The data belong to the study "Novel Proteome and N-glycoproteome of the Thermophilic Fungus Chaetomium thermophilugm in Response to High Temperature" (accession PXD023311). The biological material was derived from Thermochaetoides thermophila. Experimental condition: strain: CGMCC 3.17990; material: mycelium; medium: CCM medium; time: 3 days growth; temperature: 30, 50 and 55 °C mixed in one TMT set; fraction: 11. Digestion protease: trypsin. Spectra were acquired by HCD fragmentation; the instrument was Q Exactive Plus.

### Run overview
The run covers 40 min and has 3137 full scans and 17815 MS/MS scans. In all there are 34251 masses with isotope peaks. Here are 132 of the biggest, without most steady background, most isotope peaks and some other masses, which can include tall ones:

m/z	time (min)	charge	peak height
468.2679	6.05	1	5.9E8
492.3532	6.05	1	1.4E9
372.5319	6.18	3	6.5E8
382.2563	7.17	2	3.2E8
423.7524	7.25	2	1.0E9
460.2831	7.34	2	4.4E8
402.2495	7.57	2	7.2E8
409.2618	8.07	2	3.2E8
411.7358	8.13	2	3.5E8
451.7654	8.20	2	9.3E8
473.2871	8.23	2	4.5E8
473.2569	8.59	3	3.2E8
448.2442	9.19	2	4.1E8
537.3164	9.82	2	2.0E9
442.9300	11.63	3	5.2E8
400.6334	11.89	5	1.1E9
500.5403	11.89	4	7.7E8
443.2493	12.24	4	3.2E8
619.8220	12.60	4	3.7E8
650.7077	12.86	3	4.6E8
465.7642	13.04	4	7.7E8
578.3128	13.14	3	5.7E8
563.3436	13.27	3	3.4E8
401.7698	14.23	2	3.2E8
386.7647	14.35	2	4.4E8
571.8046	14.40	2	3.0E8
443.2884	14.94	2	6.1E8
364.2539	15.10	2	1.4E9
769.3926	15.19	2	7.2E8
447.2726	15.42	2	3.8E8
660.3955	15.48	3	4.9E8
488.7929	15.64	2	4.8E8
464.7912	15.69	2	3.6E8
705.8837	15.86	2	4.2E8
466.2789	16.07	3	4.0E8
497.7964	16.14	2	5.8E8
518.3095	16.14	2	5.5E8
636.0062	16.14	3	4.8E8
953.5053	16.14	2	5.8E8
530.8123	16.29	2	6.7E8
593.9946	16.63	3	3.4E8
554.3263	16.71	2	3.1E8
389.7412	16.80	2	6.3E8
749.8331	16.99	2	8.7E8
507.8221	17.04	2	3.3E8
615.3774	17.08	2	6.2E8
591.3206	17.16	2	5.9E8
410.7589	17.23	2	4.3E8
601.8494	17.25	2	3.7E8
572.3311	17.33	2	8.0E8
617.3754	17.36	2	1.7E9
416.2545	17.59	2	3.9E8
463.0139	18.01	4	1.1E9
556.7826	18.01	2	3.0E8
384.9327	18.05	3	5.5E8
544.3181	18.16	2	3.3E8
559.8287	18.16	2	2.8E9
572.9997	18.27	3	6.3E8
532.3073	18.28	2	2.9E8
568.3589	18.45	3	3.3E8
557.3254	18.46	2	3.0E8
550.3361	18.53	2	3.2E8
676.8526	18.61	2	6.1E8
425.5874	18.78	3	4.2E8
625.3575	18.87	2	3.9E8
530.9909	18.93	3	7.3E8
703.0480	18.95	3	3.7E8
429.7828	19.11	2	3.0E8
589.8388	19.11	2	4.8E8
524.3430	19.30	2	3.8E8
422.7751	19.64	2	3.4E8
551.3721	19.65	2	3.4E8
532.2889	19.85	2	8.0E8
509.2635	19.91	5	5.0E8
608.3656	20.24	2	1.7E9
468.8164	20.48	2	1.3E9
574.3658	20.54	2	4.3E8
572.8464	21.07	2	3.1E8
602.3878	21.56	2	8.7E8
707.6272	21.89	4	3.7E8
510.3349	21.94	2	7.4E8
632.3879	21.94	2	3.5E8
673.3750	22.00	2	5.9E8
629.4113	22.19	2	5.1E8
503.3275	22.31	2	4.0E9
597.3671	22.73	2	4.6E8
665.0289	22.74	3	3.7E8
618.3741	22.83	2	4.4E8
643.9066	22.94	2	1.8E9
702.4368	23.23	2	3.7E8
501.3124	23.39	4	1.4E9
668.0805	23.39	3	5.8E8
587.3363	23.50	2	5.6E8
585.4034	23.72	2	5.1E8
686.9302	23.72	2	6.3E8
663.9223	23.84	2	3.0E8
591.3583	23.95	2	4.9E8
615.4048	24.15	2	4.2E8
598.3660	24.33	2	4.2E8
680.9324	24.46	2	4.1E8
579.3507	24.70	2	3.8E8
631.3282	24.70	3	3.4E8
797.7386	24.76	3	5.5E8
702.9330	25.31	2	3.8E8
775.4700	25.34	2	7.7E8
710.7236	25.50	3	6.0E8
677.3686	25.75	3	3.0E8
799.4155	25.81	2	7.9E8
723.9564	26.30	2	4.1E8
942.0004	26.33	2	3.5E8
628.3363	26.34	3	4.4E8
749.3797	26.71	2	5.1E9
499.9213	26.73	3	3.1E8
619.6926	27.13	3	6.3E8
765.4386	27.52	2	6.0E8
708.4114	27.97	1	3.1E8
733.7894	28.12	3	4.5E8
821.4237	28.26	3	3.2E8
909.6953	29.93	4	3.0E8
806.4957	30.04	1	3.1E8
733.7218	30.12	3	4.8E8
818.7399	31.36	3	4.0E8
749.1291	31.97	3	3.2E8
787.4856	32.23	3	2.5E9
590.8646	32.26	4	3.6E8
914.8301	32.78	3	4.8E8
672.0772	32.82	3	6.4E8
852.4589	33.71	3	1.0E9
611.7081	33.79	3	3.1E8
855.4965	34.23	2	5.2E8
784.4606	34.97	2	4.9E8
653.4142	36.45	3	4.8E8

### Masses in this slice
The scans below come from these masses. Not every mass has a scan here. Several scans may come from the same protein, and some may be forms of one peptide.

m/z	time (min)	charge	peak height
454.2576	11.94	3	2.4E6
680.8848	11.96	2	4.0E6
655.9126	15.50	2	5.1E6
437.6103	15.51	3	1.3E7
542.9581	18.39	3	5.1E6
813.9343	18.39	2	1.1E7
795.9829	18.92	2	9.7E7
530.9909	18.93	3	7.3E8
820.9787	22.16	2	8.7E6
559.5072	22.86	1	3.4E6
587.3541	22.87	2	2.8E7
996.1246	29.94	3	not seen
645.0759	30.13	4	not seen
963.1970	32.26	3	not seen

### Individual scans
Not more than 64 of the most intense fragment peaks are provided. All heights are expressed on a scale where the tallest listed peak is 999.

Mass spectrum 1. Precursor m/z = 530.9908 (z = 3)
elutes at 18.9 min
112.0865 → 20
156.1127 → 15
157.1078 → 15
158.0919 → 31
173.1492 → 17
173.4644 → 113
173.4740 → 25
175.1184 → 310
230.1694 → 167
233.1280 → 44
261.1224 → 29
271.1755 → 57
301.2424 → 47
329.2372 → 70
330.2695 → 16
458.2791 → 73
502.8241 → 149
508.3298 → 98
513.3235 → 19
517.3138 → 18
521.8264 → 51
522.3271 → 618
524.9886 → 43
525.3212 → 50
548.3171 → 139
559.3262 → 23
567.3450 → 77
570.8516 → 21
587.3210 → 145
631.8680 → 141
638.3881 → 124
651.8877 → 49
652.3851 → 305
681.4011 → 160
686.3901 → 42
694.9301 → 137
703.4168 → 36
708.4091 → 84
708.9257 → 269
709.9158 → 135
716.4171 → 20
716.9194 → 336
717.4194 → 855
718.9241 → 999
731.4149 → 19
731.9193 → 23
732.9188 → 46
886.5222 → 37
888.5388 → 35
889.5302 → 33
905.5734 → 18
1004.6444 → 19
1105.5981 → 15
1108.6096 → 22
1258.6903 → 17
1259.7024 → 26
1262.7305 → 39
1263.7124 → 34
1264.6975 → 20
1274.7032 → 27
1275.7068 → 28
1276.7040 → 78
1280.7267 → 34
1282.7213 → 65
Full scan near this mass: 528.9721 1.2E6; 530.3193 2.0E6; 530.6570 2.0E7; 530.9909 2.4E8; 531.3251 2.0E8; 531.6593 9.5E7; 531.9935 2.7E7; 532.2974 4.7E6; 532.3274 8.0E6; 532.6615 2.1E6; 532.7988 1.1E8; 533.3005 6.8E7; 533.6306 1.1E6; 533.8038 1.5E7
Fragment assignments: 175.12 y1, 548.32 y4, 905.57 y5, 567.35 y7 2+, 458.28 b2, 686.39 b4, 522.33 b5 2+, 570.85 b6 2+, 652.39 b7 2+, 708.93 b8 2+, 157.11 y1-H2O, 158.09 y1-NH3, 271.18 y2-NH3, 888.54 y5-NH3, 513.32 b5-H2O 2+, 524.99 p-H2O 3+, 112.09 R-NH3 immonium, 230.17 intact tag, 525.32 p-H2O 3+ isotope
Best hit: [TMT6plex]-LDDLK[TMT6plex]PYIR
Estimated confidence: 99%
Protein: Peptidase A1 domain-containing protein (CTHT_0050140, G0SBG0, Chaetomium thermophilum)

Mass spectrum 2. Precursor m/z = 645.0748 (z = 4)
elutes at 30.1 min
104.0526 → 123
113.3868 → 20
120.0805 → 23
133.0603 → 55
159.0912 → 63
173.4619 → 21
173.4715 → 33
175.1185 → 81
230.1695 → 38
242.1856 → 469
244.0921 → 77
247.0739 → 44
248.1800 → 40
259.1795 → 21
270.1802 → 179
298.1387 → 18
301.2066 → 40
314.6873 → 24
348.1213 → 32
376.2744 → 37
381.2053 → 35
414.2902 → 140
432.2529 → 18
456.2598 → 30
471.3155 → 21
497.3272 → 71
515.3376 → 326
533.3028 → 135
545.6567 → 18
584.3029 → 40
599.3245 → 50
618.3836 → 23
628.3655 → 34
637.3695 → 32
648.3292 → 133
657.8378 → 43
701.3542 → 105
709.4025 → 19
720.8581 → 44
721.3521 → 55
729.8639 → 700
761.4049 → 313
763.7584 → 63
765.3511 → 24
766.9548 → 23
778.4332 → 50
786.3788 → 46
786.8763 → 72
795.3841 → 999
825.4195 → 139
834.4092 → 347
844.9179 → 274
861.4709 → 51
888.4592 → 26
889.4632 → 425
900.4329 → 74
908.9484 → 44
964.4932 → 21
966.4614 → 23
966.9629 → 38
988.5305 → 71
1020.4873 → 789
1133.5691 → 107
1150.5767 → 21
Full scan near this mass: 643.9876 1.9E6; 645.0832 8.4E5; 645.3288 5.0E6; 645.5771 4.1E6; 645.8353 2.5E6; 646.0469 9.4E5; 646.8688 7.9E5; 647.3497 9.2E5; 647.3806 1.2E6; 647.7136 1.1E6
Fragment assignments: 175.12 y1, 599.32 y5, 825.42 y7, 584.30 y9 2+, 657.84 y10 2+, 701.35 y11 2+, 729.86 y12 2+, 795.38 y13 2+, 844.92 y14 2+, 908.95 y15 2+, 966.46 y16 2+, 301.21 b1, 414.29 b2, 515.34 b3, 761.40 b5, 889.46 b6, 988.53 b7, 964.49 y8-NH3, 1150.58 y9-NH3, 720.86 y12-H2O 2+, 721.35 y12-NH3 2+, 786.38 y13-H2O 2+, 786.88 y13-NH3 2+, 900.43 y15-NH3 2+, 497.33 b3-H2O, 628.37 b4-H2O, 861.47 a6, 244.09 int. DQ, 247.07 int. MD, 348.12 int. TMD, 104.05 M immonium, 120.08 F immonium, 159.09 W immonium, 230.17 intact tag, 966.96 y16 2+ isotope
Best hit: [TMT6plex]-AITMDQVMGSFWRPESHSIR
Estimated confidence: 99%
Protein: Probable dipeptidyl-aminopeptidase B (CTHT_0073090, G0SHR4, Chaetomium thermophilum)

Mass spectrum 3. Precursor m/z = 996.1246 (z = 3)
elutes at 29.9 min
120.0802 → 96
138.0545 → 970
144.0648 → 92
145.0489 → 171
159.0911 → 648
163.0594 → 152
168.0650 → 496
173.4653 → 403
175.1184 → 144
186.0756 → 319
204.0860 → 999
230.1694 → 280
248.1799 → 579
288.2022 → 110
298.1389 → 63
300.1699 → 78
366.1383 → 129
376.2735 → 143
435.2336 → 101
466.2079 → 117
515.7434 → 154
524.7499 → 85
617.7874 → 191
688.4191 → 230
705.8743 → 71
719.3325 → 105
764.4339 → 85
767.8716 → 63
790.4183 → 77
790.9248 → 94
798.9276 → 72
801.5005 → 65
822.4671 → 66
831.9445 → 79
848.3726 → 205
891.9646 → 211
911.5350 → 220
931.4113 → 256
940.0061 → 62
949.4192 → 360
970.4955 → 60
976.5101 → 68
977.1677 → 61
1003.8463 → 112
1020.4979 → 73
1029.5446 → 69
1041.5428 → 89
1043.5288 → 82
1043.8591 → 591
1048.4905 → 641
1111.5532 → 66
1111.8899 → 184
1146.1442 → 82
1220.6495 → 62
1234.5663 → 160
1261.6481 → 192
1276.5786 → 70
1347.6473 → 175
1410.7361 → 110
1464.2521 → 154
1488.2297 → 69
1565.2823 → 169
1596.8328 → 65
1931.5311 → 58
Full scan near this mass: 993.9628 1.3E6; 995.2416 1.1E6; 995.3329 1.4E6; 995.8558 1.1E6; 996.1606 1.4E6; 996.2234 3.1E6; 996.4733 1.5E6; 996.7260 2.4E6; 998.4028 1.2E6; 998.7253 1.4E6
Fragment assignments: none made
Best hit: no peptide assigned

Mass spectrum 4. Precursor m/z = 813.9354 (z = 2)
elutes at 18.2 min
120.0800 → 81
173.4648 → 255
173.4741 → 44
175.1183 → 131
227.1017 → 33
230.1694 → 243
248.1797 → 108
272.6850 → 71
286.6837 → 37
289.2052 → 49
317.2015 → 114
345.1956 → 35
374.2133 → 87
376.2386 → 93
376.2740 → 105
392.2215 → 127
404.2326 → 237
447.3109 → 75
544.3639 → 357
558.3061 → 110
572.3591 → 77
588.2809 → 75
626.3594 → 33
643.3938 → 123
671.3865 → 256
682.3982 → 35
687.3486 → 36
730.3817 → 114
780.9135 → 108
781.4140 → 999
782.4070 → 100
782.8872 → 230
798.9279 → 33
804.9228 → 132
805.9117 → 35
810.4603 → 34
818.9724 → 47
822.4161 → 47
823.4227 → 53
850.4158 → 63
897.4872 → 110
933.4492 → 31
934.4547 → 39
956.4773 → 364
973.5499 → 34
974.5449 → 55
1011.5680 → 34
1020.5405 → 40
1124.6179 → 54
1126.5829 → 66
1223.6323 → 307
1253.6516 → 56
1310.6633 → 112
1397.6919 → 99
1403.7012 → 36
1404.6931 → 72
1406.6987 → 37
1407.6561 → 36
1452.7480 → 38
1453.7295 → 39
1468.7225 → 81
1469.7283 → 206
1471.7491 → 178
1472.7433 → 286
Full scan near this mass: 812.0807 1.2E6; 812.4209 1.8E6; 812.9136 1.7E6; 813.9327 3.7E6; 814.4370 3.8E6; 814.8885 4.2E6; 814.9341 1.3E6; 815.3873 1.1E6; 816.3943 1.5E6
Fragment assignments: 175.12 y1, 374.21 y3, 730.38 y6, 956.48 y8, 1126.58 y10, 1223.63 y11, 1310.66 y12, 317.20 b1, 404.23 b2, 558.31 b4, 671.39 b5, 897.49 b7, 1124.62 b9, 1253.65 b10, 1452.75 b12, 289.21 a1, 376.24 a2, 643.39 a5, 804.92 p-H2O 2+, 230.17 intact tag
Best hit: [TMT6plex]-SSPGLPELNEAQR
Estimated confidence: 99%
Protein: Putative COP9 signalosome protein (CTHT_0059120, G0SD66, Chaetomium thermophilum)

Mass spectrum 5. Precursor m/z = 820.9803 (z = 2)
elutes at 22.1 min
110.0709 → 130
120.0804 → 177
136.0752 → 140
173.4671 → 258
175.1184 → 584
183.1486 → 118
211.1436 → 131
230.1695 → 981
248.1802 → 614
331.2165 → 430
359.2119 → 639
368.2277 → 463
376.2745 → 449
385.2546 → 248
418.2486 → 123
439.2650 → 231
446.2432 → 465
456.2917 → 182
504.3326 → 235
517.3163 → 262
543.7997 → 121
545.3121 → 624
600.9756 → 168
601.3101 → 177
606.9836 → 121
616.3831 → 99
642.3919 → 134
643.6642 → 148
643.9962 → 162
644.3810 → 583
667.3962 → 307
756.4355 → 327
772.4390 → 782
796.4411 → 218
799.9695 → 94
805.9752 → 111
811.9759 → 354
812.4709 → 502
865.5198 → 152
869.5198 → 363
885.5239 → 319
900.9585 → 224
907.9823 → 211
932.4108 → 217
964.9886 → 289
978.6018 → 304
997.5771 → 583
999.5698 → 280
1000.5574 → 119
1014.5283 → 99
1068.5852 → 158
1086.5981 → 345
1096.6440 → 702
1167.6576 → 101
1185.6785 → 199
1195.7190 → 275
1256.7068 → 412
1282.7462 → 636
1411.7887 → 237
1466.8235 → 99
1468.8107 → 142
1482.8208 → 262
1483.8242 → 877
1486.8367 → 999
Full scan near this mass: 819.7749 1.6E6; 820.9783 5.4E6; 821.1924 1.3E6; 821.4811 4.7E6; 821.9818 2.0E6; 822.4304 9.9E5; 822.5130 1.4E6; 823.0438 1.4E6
Fragment assignments: 175.12 y1, 385.25 y3, 456.29 y4, 642.39 y6, 756.44 y7, 869.52 y8, 997.58 y9, 1096.64 y10, 1195.72 y11, 1282.75 y12, 359.21 b1, 446.24 b2, 545.31 b3, 644.38 b4, 772.44 b5, 885.52 b6, 999.57 b7, 1086.60 b8, 1256.71 b10, 368.23 y3-NH3, 439.27 y4-NH3, 1068.59 b8-H2O, 1167.66 b9-H2O, 331.22 a1, 418.25 a2, 517.32 a3, 616.38 a4, 811.98 p-H2O 2+, 812.47 p-NH3 2+, 183.15 int. PL-CO, 211.14 int. PL, 230.17 intact tag
Best hit: [TMT6plex]-ESVVQINSVAPLR
Estimated confidence: 99%
Protein: Putative COP9 signalosome protein (CTHT_0059120, G0SD66, Chaetomium thermophilum)

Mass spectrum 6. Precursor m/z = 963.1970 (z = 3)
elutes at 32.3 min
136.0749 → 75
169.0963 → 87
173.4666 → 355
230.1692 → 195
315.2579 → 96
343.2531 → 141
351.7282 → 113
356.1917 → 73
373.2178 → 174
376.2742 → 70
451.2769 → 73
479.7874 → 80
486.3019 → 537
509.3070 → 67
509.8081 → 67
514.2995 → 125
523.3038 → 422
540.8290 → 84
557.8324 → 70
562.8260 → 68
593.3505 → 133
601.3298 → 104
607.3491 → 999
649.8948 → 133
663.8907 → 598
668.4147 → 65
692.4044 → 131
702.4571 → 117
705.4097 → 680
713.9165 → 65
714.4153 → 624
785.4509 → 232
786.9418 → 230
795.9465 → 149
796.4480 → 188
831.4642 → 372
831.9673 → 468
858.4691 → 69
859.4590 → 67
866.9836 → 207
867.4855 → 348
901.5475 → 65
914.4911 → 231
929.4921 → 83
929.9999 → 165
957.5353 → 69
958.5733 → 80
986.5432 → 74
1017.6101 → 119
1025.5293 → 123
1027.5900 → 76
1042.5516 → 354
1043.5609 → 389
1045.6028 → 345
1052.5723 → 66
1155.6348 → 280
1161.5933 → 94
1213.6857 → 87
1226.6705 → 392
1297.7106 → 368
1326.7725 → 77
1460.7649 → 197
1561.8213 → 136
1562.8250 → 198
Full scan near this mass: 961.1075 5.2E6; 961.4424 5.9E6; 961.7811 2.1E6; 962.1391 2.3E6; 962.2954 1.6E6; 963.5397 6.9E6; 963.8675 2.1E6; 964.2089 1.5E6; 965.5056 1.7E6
Fragment assignments: 373.22 y3, 486.30 y4, 601.33 y5, 714.42 y6, 785.45 y7, 914.49 y8, 1042.55 y9, 1155.63 y10, 1226.67 y11, 1297.71 y12, 1460.76 y13, 1561.82 y14, 702.46 b2, 351.73 b2 2+, 901.55 b5, 451.28 b5 2+, 958.57 b6, 479.79 b6 2+, 1045.60 b7, 523.30 b7 2+, 1213.69 b9, 607.35 b9 2+, 1326.77 b10, 663.89 b10 2+, 795.95 b12 2+, 831.46 b13 2+, 866.98 b14 2+, 356.19 y3-NH3, 1025.53 y9-NH3, 1027.59 b7-H2O, 514.30 b7-H2O 2+, 562.83 b8-H2O 2+, 705.41 b11-H2O 2+, 786.94 b12-H2O 2+, 858.47 b14-NH3 2+, 1043.56 b17-NH3 2+, 1017.61 a7, 169.10 int. PA, 136.07 Y immonium, 230.17 intact tag, 796.45 b12 2+ isotope, 831.97 b13 2+ isotope, 867.49 b14 2+ isotope, 1562.83 y14 isotope
Best hit: [TMT6plex]-K[TMT6plex]DAGAGSPALTYAALQEALDLPTR
Estimated confidence: 99%
Protein: Putative COP9 signalosome protein (CTHT_0059120, G0SD66, Chaetomium thermophilum)

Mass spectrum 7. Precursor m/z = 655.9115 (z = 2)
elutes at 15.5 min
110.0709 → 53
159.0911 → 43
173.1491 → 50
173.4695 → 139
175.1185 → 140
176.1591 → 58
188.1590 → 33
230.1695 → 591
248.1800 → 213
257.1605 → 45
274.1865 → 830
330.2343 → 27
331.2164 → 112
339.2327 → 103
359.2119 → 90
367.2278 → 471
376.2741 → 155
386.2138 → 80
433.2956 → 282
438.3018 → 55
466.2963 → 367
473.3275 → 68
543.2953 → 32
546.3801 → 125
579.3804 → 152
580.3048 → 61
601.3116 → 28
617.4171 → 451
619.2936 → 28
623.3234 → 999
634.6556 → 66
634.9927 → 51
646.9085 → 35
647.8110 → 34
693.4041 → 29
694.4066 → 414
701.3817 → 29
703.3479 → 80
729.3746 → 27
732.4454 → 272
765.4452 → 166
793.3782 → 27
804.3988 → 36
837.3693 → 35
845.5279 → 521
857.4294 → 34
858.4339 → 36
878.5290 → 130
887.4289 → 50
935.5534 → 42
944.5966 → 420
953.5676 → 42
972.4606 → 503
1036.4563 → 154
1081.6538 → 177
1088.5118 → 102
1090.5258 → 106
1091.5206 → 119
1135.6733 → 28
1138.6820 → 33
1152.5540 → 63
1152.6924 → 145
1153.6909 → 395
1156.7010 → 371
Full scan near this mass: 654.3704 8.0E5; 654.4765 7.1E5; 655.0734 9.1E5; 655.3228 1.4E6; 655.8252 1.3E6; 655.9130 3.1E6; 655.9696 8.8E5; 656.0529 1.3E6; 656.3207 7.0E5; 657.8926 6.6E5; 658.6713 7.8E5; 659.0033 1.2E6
Fragment assignments: 376.27 y1, 433.30 y2, 546.38 y3, 617.42 y4, 732.45 y5, 845.53 y6, 944.60 y7, 367.23 b1, 466.30 b2, 579.38 b3, 694.41 b4, 765.45 b5, 878.53 b6, 935.55 b7, 339.23 a1, 438.30 a2, 646.91 p-H2O 2+, 110.07 H immonium, 230.17 intact tag
Best hit: [TMT6plex]-HVIDAIGK[TMT6plex]
Estimated confidence: 99%
Protein: RRM domain-containing protein (CTHT_0013150, G0S1C9, Chaetomium thermophilum)
Further peaks fit a co-eluting peptide: [TMT6plex]-EM[Oxidation]TWQDVR [z=2] - 175.12 y1, 274.19 y2, 703.35 y5, 793.38 b4, 804.40 y6, 1036.46 b6

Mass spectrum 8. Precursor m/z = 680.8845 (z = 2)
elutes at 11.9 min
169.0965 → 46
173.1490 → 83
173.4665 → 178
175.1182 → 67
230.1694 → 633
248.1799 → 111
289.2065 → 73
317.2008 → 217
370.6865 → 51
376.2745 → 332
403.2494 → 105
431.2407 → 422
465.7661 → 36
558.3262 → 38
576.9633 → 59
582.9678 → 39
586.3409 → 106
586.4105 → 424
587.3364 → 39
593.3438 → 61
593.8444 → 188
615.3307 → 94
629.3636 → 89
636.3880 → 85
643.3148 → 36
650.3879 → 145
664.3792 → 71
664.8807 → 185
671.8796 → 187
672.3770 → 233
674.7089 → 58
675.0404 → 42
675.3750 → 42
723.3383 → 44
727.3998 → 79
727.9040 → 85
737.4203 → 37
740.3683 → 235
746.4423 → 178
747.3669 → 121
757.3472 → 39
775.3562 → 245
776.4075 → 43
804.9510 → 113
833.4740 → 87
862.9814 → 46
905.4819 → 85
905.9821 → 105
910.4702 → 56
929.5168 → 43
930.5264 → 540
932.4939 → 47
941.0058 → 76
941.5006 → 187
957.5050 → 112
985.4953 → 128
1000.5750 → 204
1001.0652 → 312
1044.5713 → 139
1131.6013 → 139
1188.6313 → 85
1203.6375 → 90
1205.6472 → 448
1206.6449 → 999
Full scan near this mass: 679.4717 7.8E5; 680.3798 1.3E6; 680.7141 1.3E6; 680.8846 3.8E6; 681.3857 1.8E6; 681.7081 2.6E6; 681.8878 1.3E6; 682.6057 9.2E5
Fragment assignments: 376.27 y1, 586.41 y3, 746.44 y4, 833.47 y5, 930.53 y6, 465.77 y6 2+, 1044.57 y7, 317.20 b1, 431.24 b2, 615.33 b4, 775.36 b5, 985.50 b7, 757.35 b5-H2O, 289.21 a1, 403.25 a2, 587.34 a4, 747.37 a5, 957.51 a7, 671.88 p-H2O 2+, 672.38 p-NH3 2+, 230.17 intact tag
Best hit: [TMT6plex]-SNPSC[Carbamidomethyl]PIK[TMT6plex]
Estimated confidence: 99%
Protein: Proteasome subunit beta (CTHT_0059780, G0SEU9, Chaetomium thermophilum)

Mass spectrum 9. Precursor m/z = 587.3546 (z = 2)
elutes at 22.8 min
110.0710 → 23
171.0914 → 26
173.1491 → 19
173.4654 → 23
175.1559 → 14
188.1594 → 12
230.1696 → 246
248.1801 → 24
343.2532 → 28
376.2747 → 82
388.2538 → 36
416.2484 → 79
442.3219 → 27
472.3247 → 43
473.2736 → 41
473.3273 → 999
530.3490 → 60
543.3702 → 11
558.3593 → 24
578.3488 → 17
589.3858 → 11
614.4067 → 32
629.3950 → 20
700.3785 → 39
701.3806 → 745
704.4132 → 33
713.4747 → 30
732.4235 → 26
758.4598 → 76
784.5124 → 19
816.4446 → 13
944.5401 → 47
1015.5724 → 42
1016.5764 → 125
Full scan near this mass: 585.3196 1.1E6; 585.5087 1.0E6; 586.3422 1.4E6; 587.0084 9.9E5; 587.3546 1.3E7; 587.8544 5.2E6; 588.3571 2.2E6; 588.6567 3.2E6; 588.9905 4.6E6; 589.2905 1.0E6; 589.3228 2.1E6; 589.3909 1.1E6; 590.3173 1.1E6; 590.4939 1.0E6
Fragment assignments: none made
Best hit: no peptide assigned

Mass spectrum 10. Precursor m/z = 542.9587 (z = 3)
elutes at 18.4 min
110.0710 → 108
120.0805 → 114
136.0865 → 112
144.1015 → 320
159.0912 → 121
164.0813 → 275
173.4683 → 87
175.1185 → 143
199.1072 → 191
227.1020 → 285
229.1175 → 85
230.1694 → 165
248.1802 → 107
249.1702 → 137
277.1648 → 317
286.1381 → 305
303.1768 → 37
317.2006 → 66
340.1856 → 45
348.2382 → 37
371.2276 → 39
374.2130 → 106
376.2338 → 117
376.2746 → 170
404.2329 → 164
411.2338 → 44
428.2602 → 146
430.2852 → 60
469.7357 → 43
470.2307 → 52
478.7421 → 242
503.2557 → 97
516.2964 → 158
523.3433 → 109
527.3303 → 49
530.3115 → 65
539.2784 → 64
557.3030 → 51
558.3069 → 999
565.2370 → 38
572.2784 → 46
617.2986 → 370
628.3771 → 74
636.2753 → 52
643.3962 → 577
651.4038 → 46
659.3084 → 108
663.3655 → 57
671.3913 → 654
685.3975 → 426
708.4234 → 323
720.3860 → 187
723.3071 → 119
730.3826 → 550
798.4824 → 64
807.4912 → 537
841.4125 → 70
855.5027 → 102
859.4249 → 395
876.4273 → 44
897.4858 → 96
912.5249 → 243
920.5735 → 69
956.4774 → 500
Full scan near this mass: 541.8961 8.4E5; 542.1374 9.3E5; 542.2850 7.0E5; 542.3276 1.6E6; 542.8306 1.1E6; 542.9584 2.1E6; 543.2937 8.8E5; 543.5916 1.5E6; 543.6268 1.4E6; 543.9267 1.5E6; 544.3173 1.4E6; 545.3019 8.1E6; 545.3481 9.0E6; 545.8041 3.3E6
The same neutral mass as scan 4, in a different charge state and at about the same time. The peaks in common include scan 4's b2, b4, b5, b7, y1, y3, y6 and y8.
Fragment assignments: 175.12 y1, 303.18 y2, 374.21 y3, 503.26 y4, 617.30 y5, 730.38 y6, 859.42 y7, 956.48 y8, 478.74 y8 2+, 317.20 b1, 404.23 b2, 558.31 b4, 671.39 b5, 897.49 b7, 841.41 y7-H2O, 469.74 y8-H2O 2+, 470.23 y8-NH3 2+, 530.31 a4, 643.40 a5, 199.11 int. PE-CO, 227.10 int. PE, 340.19 int. LPE, 230.17 intact tag
Best hit: [TMT6plex]-SSPGLPELNEAQR
Estimated confidence: 99%
Protein: Putative COP9 signalosome protein (CTHT_0059120, G0SD66, Chaetomium thermophilum)

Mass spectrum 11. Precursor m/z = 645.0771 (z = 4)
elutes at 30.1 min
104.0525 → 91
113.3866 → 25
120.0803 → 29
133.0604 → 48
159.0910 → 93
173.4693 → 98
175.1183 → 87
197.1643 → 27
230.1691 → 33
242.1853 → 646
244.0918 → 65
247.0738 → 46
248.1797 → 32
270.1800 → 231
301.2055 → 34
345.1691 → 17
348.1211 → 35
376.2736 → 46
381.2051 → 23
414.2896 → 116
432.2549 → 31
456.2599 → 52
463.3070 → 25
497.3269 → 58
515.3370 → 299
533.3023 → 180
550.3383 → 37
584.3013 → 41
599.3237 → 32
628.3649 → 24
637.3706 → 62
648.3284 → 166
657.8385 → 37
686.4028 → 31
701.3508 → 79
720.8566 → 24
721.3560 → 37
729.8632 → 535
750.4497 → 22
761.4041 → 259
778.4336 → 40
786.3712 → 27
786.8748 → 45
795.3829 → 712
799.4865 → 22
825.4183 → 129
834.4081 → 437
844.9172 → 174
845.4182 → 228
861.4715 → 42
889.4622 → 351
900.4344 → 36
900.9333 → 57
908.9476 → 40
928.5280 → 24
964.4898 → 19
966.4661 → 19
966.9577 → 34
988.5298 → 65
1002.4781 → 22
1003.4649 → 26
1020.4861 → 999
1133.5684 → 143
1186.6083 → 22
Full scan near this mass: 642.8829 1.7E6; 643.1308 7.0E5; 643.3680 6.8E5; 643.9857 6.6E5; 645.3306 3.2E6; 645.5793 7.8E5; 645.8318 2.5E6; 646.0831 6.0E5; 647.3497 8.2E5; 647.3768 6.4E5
The same precursor as scan 2 and at about the same time. The peaks in common include scan 2's y9 2+, y10 2+, y11 2+, y12 2+, y13 2+, y14 2+, y15 2+ and y16 2+.
Fragment assignments: 175.12 y1, 599.32 y5, 825.42 y7, 584.30 y9 2+, 657.84 y10 2+, 701.35 y11 2+, 729.86 y12 2+, 795.38 y13 2+, 844.92 y14 2+, 908.95 y15 2+, 966.47 y16 2+, 301.21 b1, 414.29 b2, 515.34 b3, 761.40 b5, 889.46 b6, 988.53 b7, 964.49 y8-NH3, 720.86 y12-H2O 2+, 721.36 y12-NH3 2+, 786.37 y13-H2O 2+, 786.87 y13-NH3 2+, 900.43 y15-NH3 2+, 497.33 b3-H2O, 628.36 b4-H2O, 861.47 a6, 244.09 int. DQ, 247.07 int. MD, 348.12 int. TMD, 104.05 M immonium, 120.08 F immonium, 159.09 W immonium, 230.17 intact tag, 845.42 y14 2+ isotope, 900.93 y15-NH3 2+ isotope
Best hit: [TMT6plex]-AITMDQVMGSFWRPESHSIR
Estimated confidence: 99%
Protein: Probable dipeptidyl-aminopeptidase B (CTHT_0073090, G0SHR4, Chaetomium thermophilum)

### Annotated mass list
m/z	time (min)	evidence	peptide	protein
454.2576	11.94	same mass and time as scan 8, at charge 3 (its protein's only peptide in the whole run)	[TMT6plex]-SNPSC[Carbamidomethyl]PIK[TMT6plex]	Proteasome subunit beta (G0SEU9) (rests on one peptide)
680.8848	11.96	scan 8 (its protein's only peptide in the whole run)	[TMT6plex]-SNPSC[Carbamidomethyl]PIK[TMT6plex]	Proteasome subunit beta (G0SEU9) (rests on one peptide)
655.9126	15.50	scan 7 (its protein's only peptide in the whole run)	[TMT6plex]-HVIDAIGK[TMT6plex]	RRM domain-containing protein (G0S1C9) (rests on one peptide)
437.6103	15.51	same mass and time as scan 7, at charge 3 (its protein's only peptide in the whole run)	[TMT6plex]-HVIDAIGK[TMT6plex]	RRM domain-containing protein (G0S1C9) (rests on one peptide)
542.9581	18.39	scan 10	[TMT6plex]-SSPGLPELNEAQR	Putative COP9 signalosome protein (G0SD66)
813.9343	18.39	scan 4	[TMT6plex]-SSPGLPELNEAQR	Putative COP9 signalosome protein (G0SD66)
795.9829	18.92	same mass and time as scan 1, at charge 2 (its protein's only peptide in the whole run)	[TMT6plex]-LDDLK[TMT6plex]PYIR	Peptidase A1 domain-containing protein (G0SBG0) (rests on one peptide)
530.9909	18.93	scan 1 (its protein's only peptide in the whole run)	[TMT6plex]-LDDLK[TMT6plex]PYIR	Peptidase A1 domain-containing protein (G0SBG0) (rests on one peptide)
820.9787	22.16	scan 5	[TMT6plex]-ESVVQINSVAPLR	Putative COP9 signalosome protein (G0SD66)
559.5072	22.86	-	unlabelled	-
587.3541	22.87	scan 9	unlabelled	-
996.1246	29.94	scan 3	unlabelled	-
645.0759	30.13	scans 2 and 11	[TMT6plex]-AITMDQVMGSFWRPESHSIR	Probable dipeptidyl-aminopeptidase B (G0SHR4)
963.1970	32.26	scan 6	[TMT6plex]-K[TMT6plex]DAGAGSPALTYAALQEALDLPTR	Putative COP9 signalosome protein (G0SD66)

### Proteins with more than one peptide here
- Scans 4, 5, 6 and 10: 3 peptides of Putative COP9 signalosome protein (CTHT_0059120, G0SD66, Chaetomium thermophilum). These scans cover residues 80-92, 106-129 and 153-165 of its 367 residues.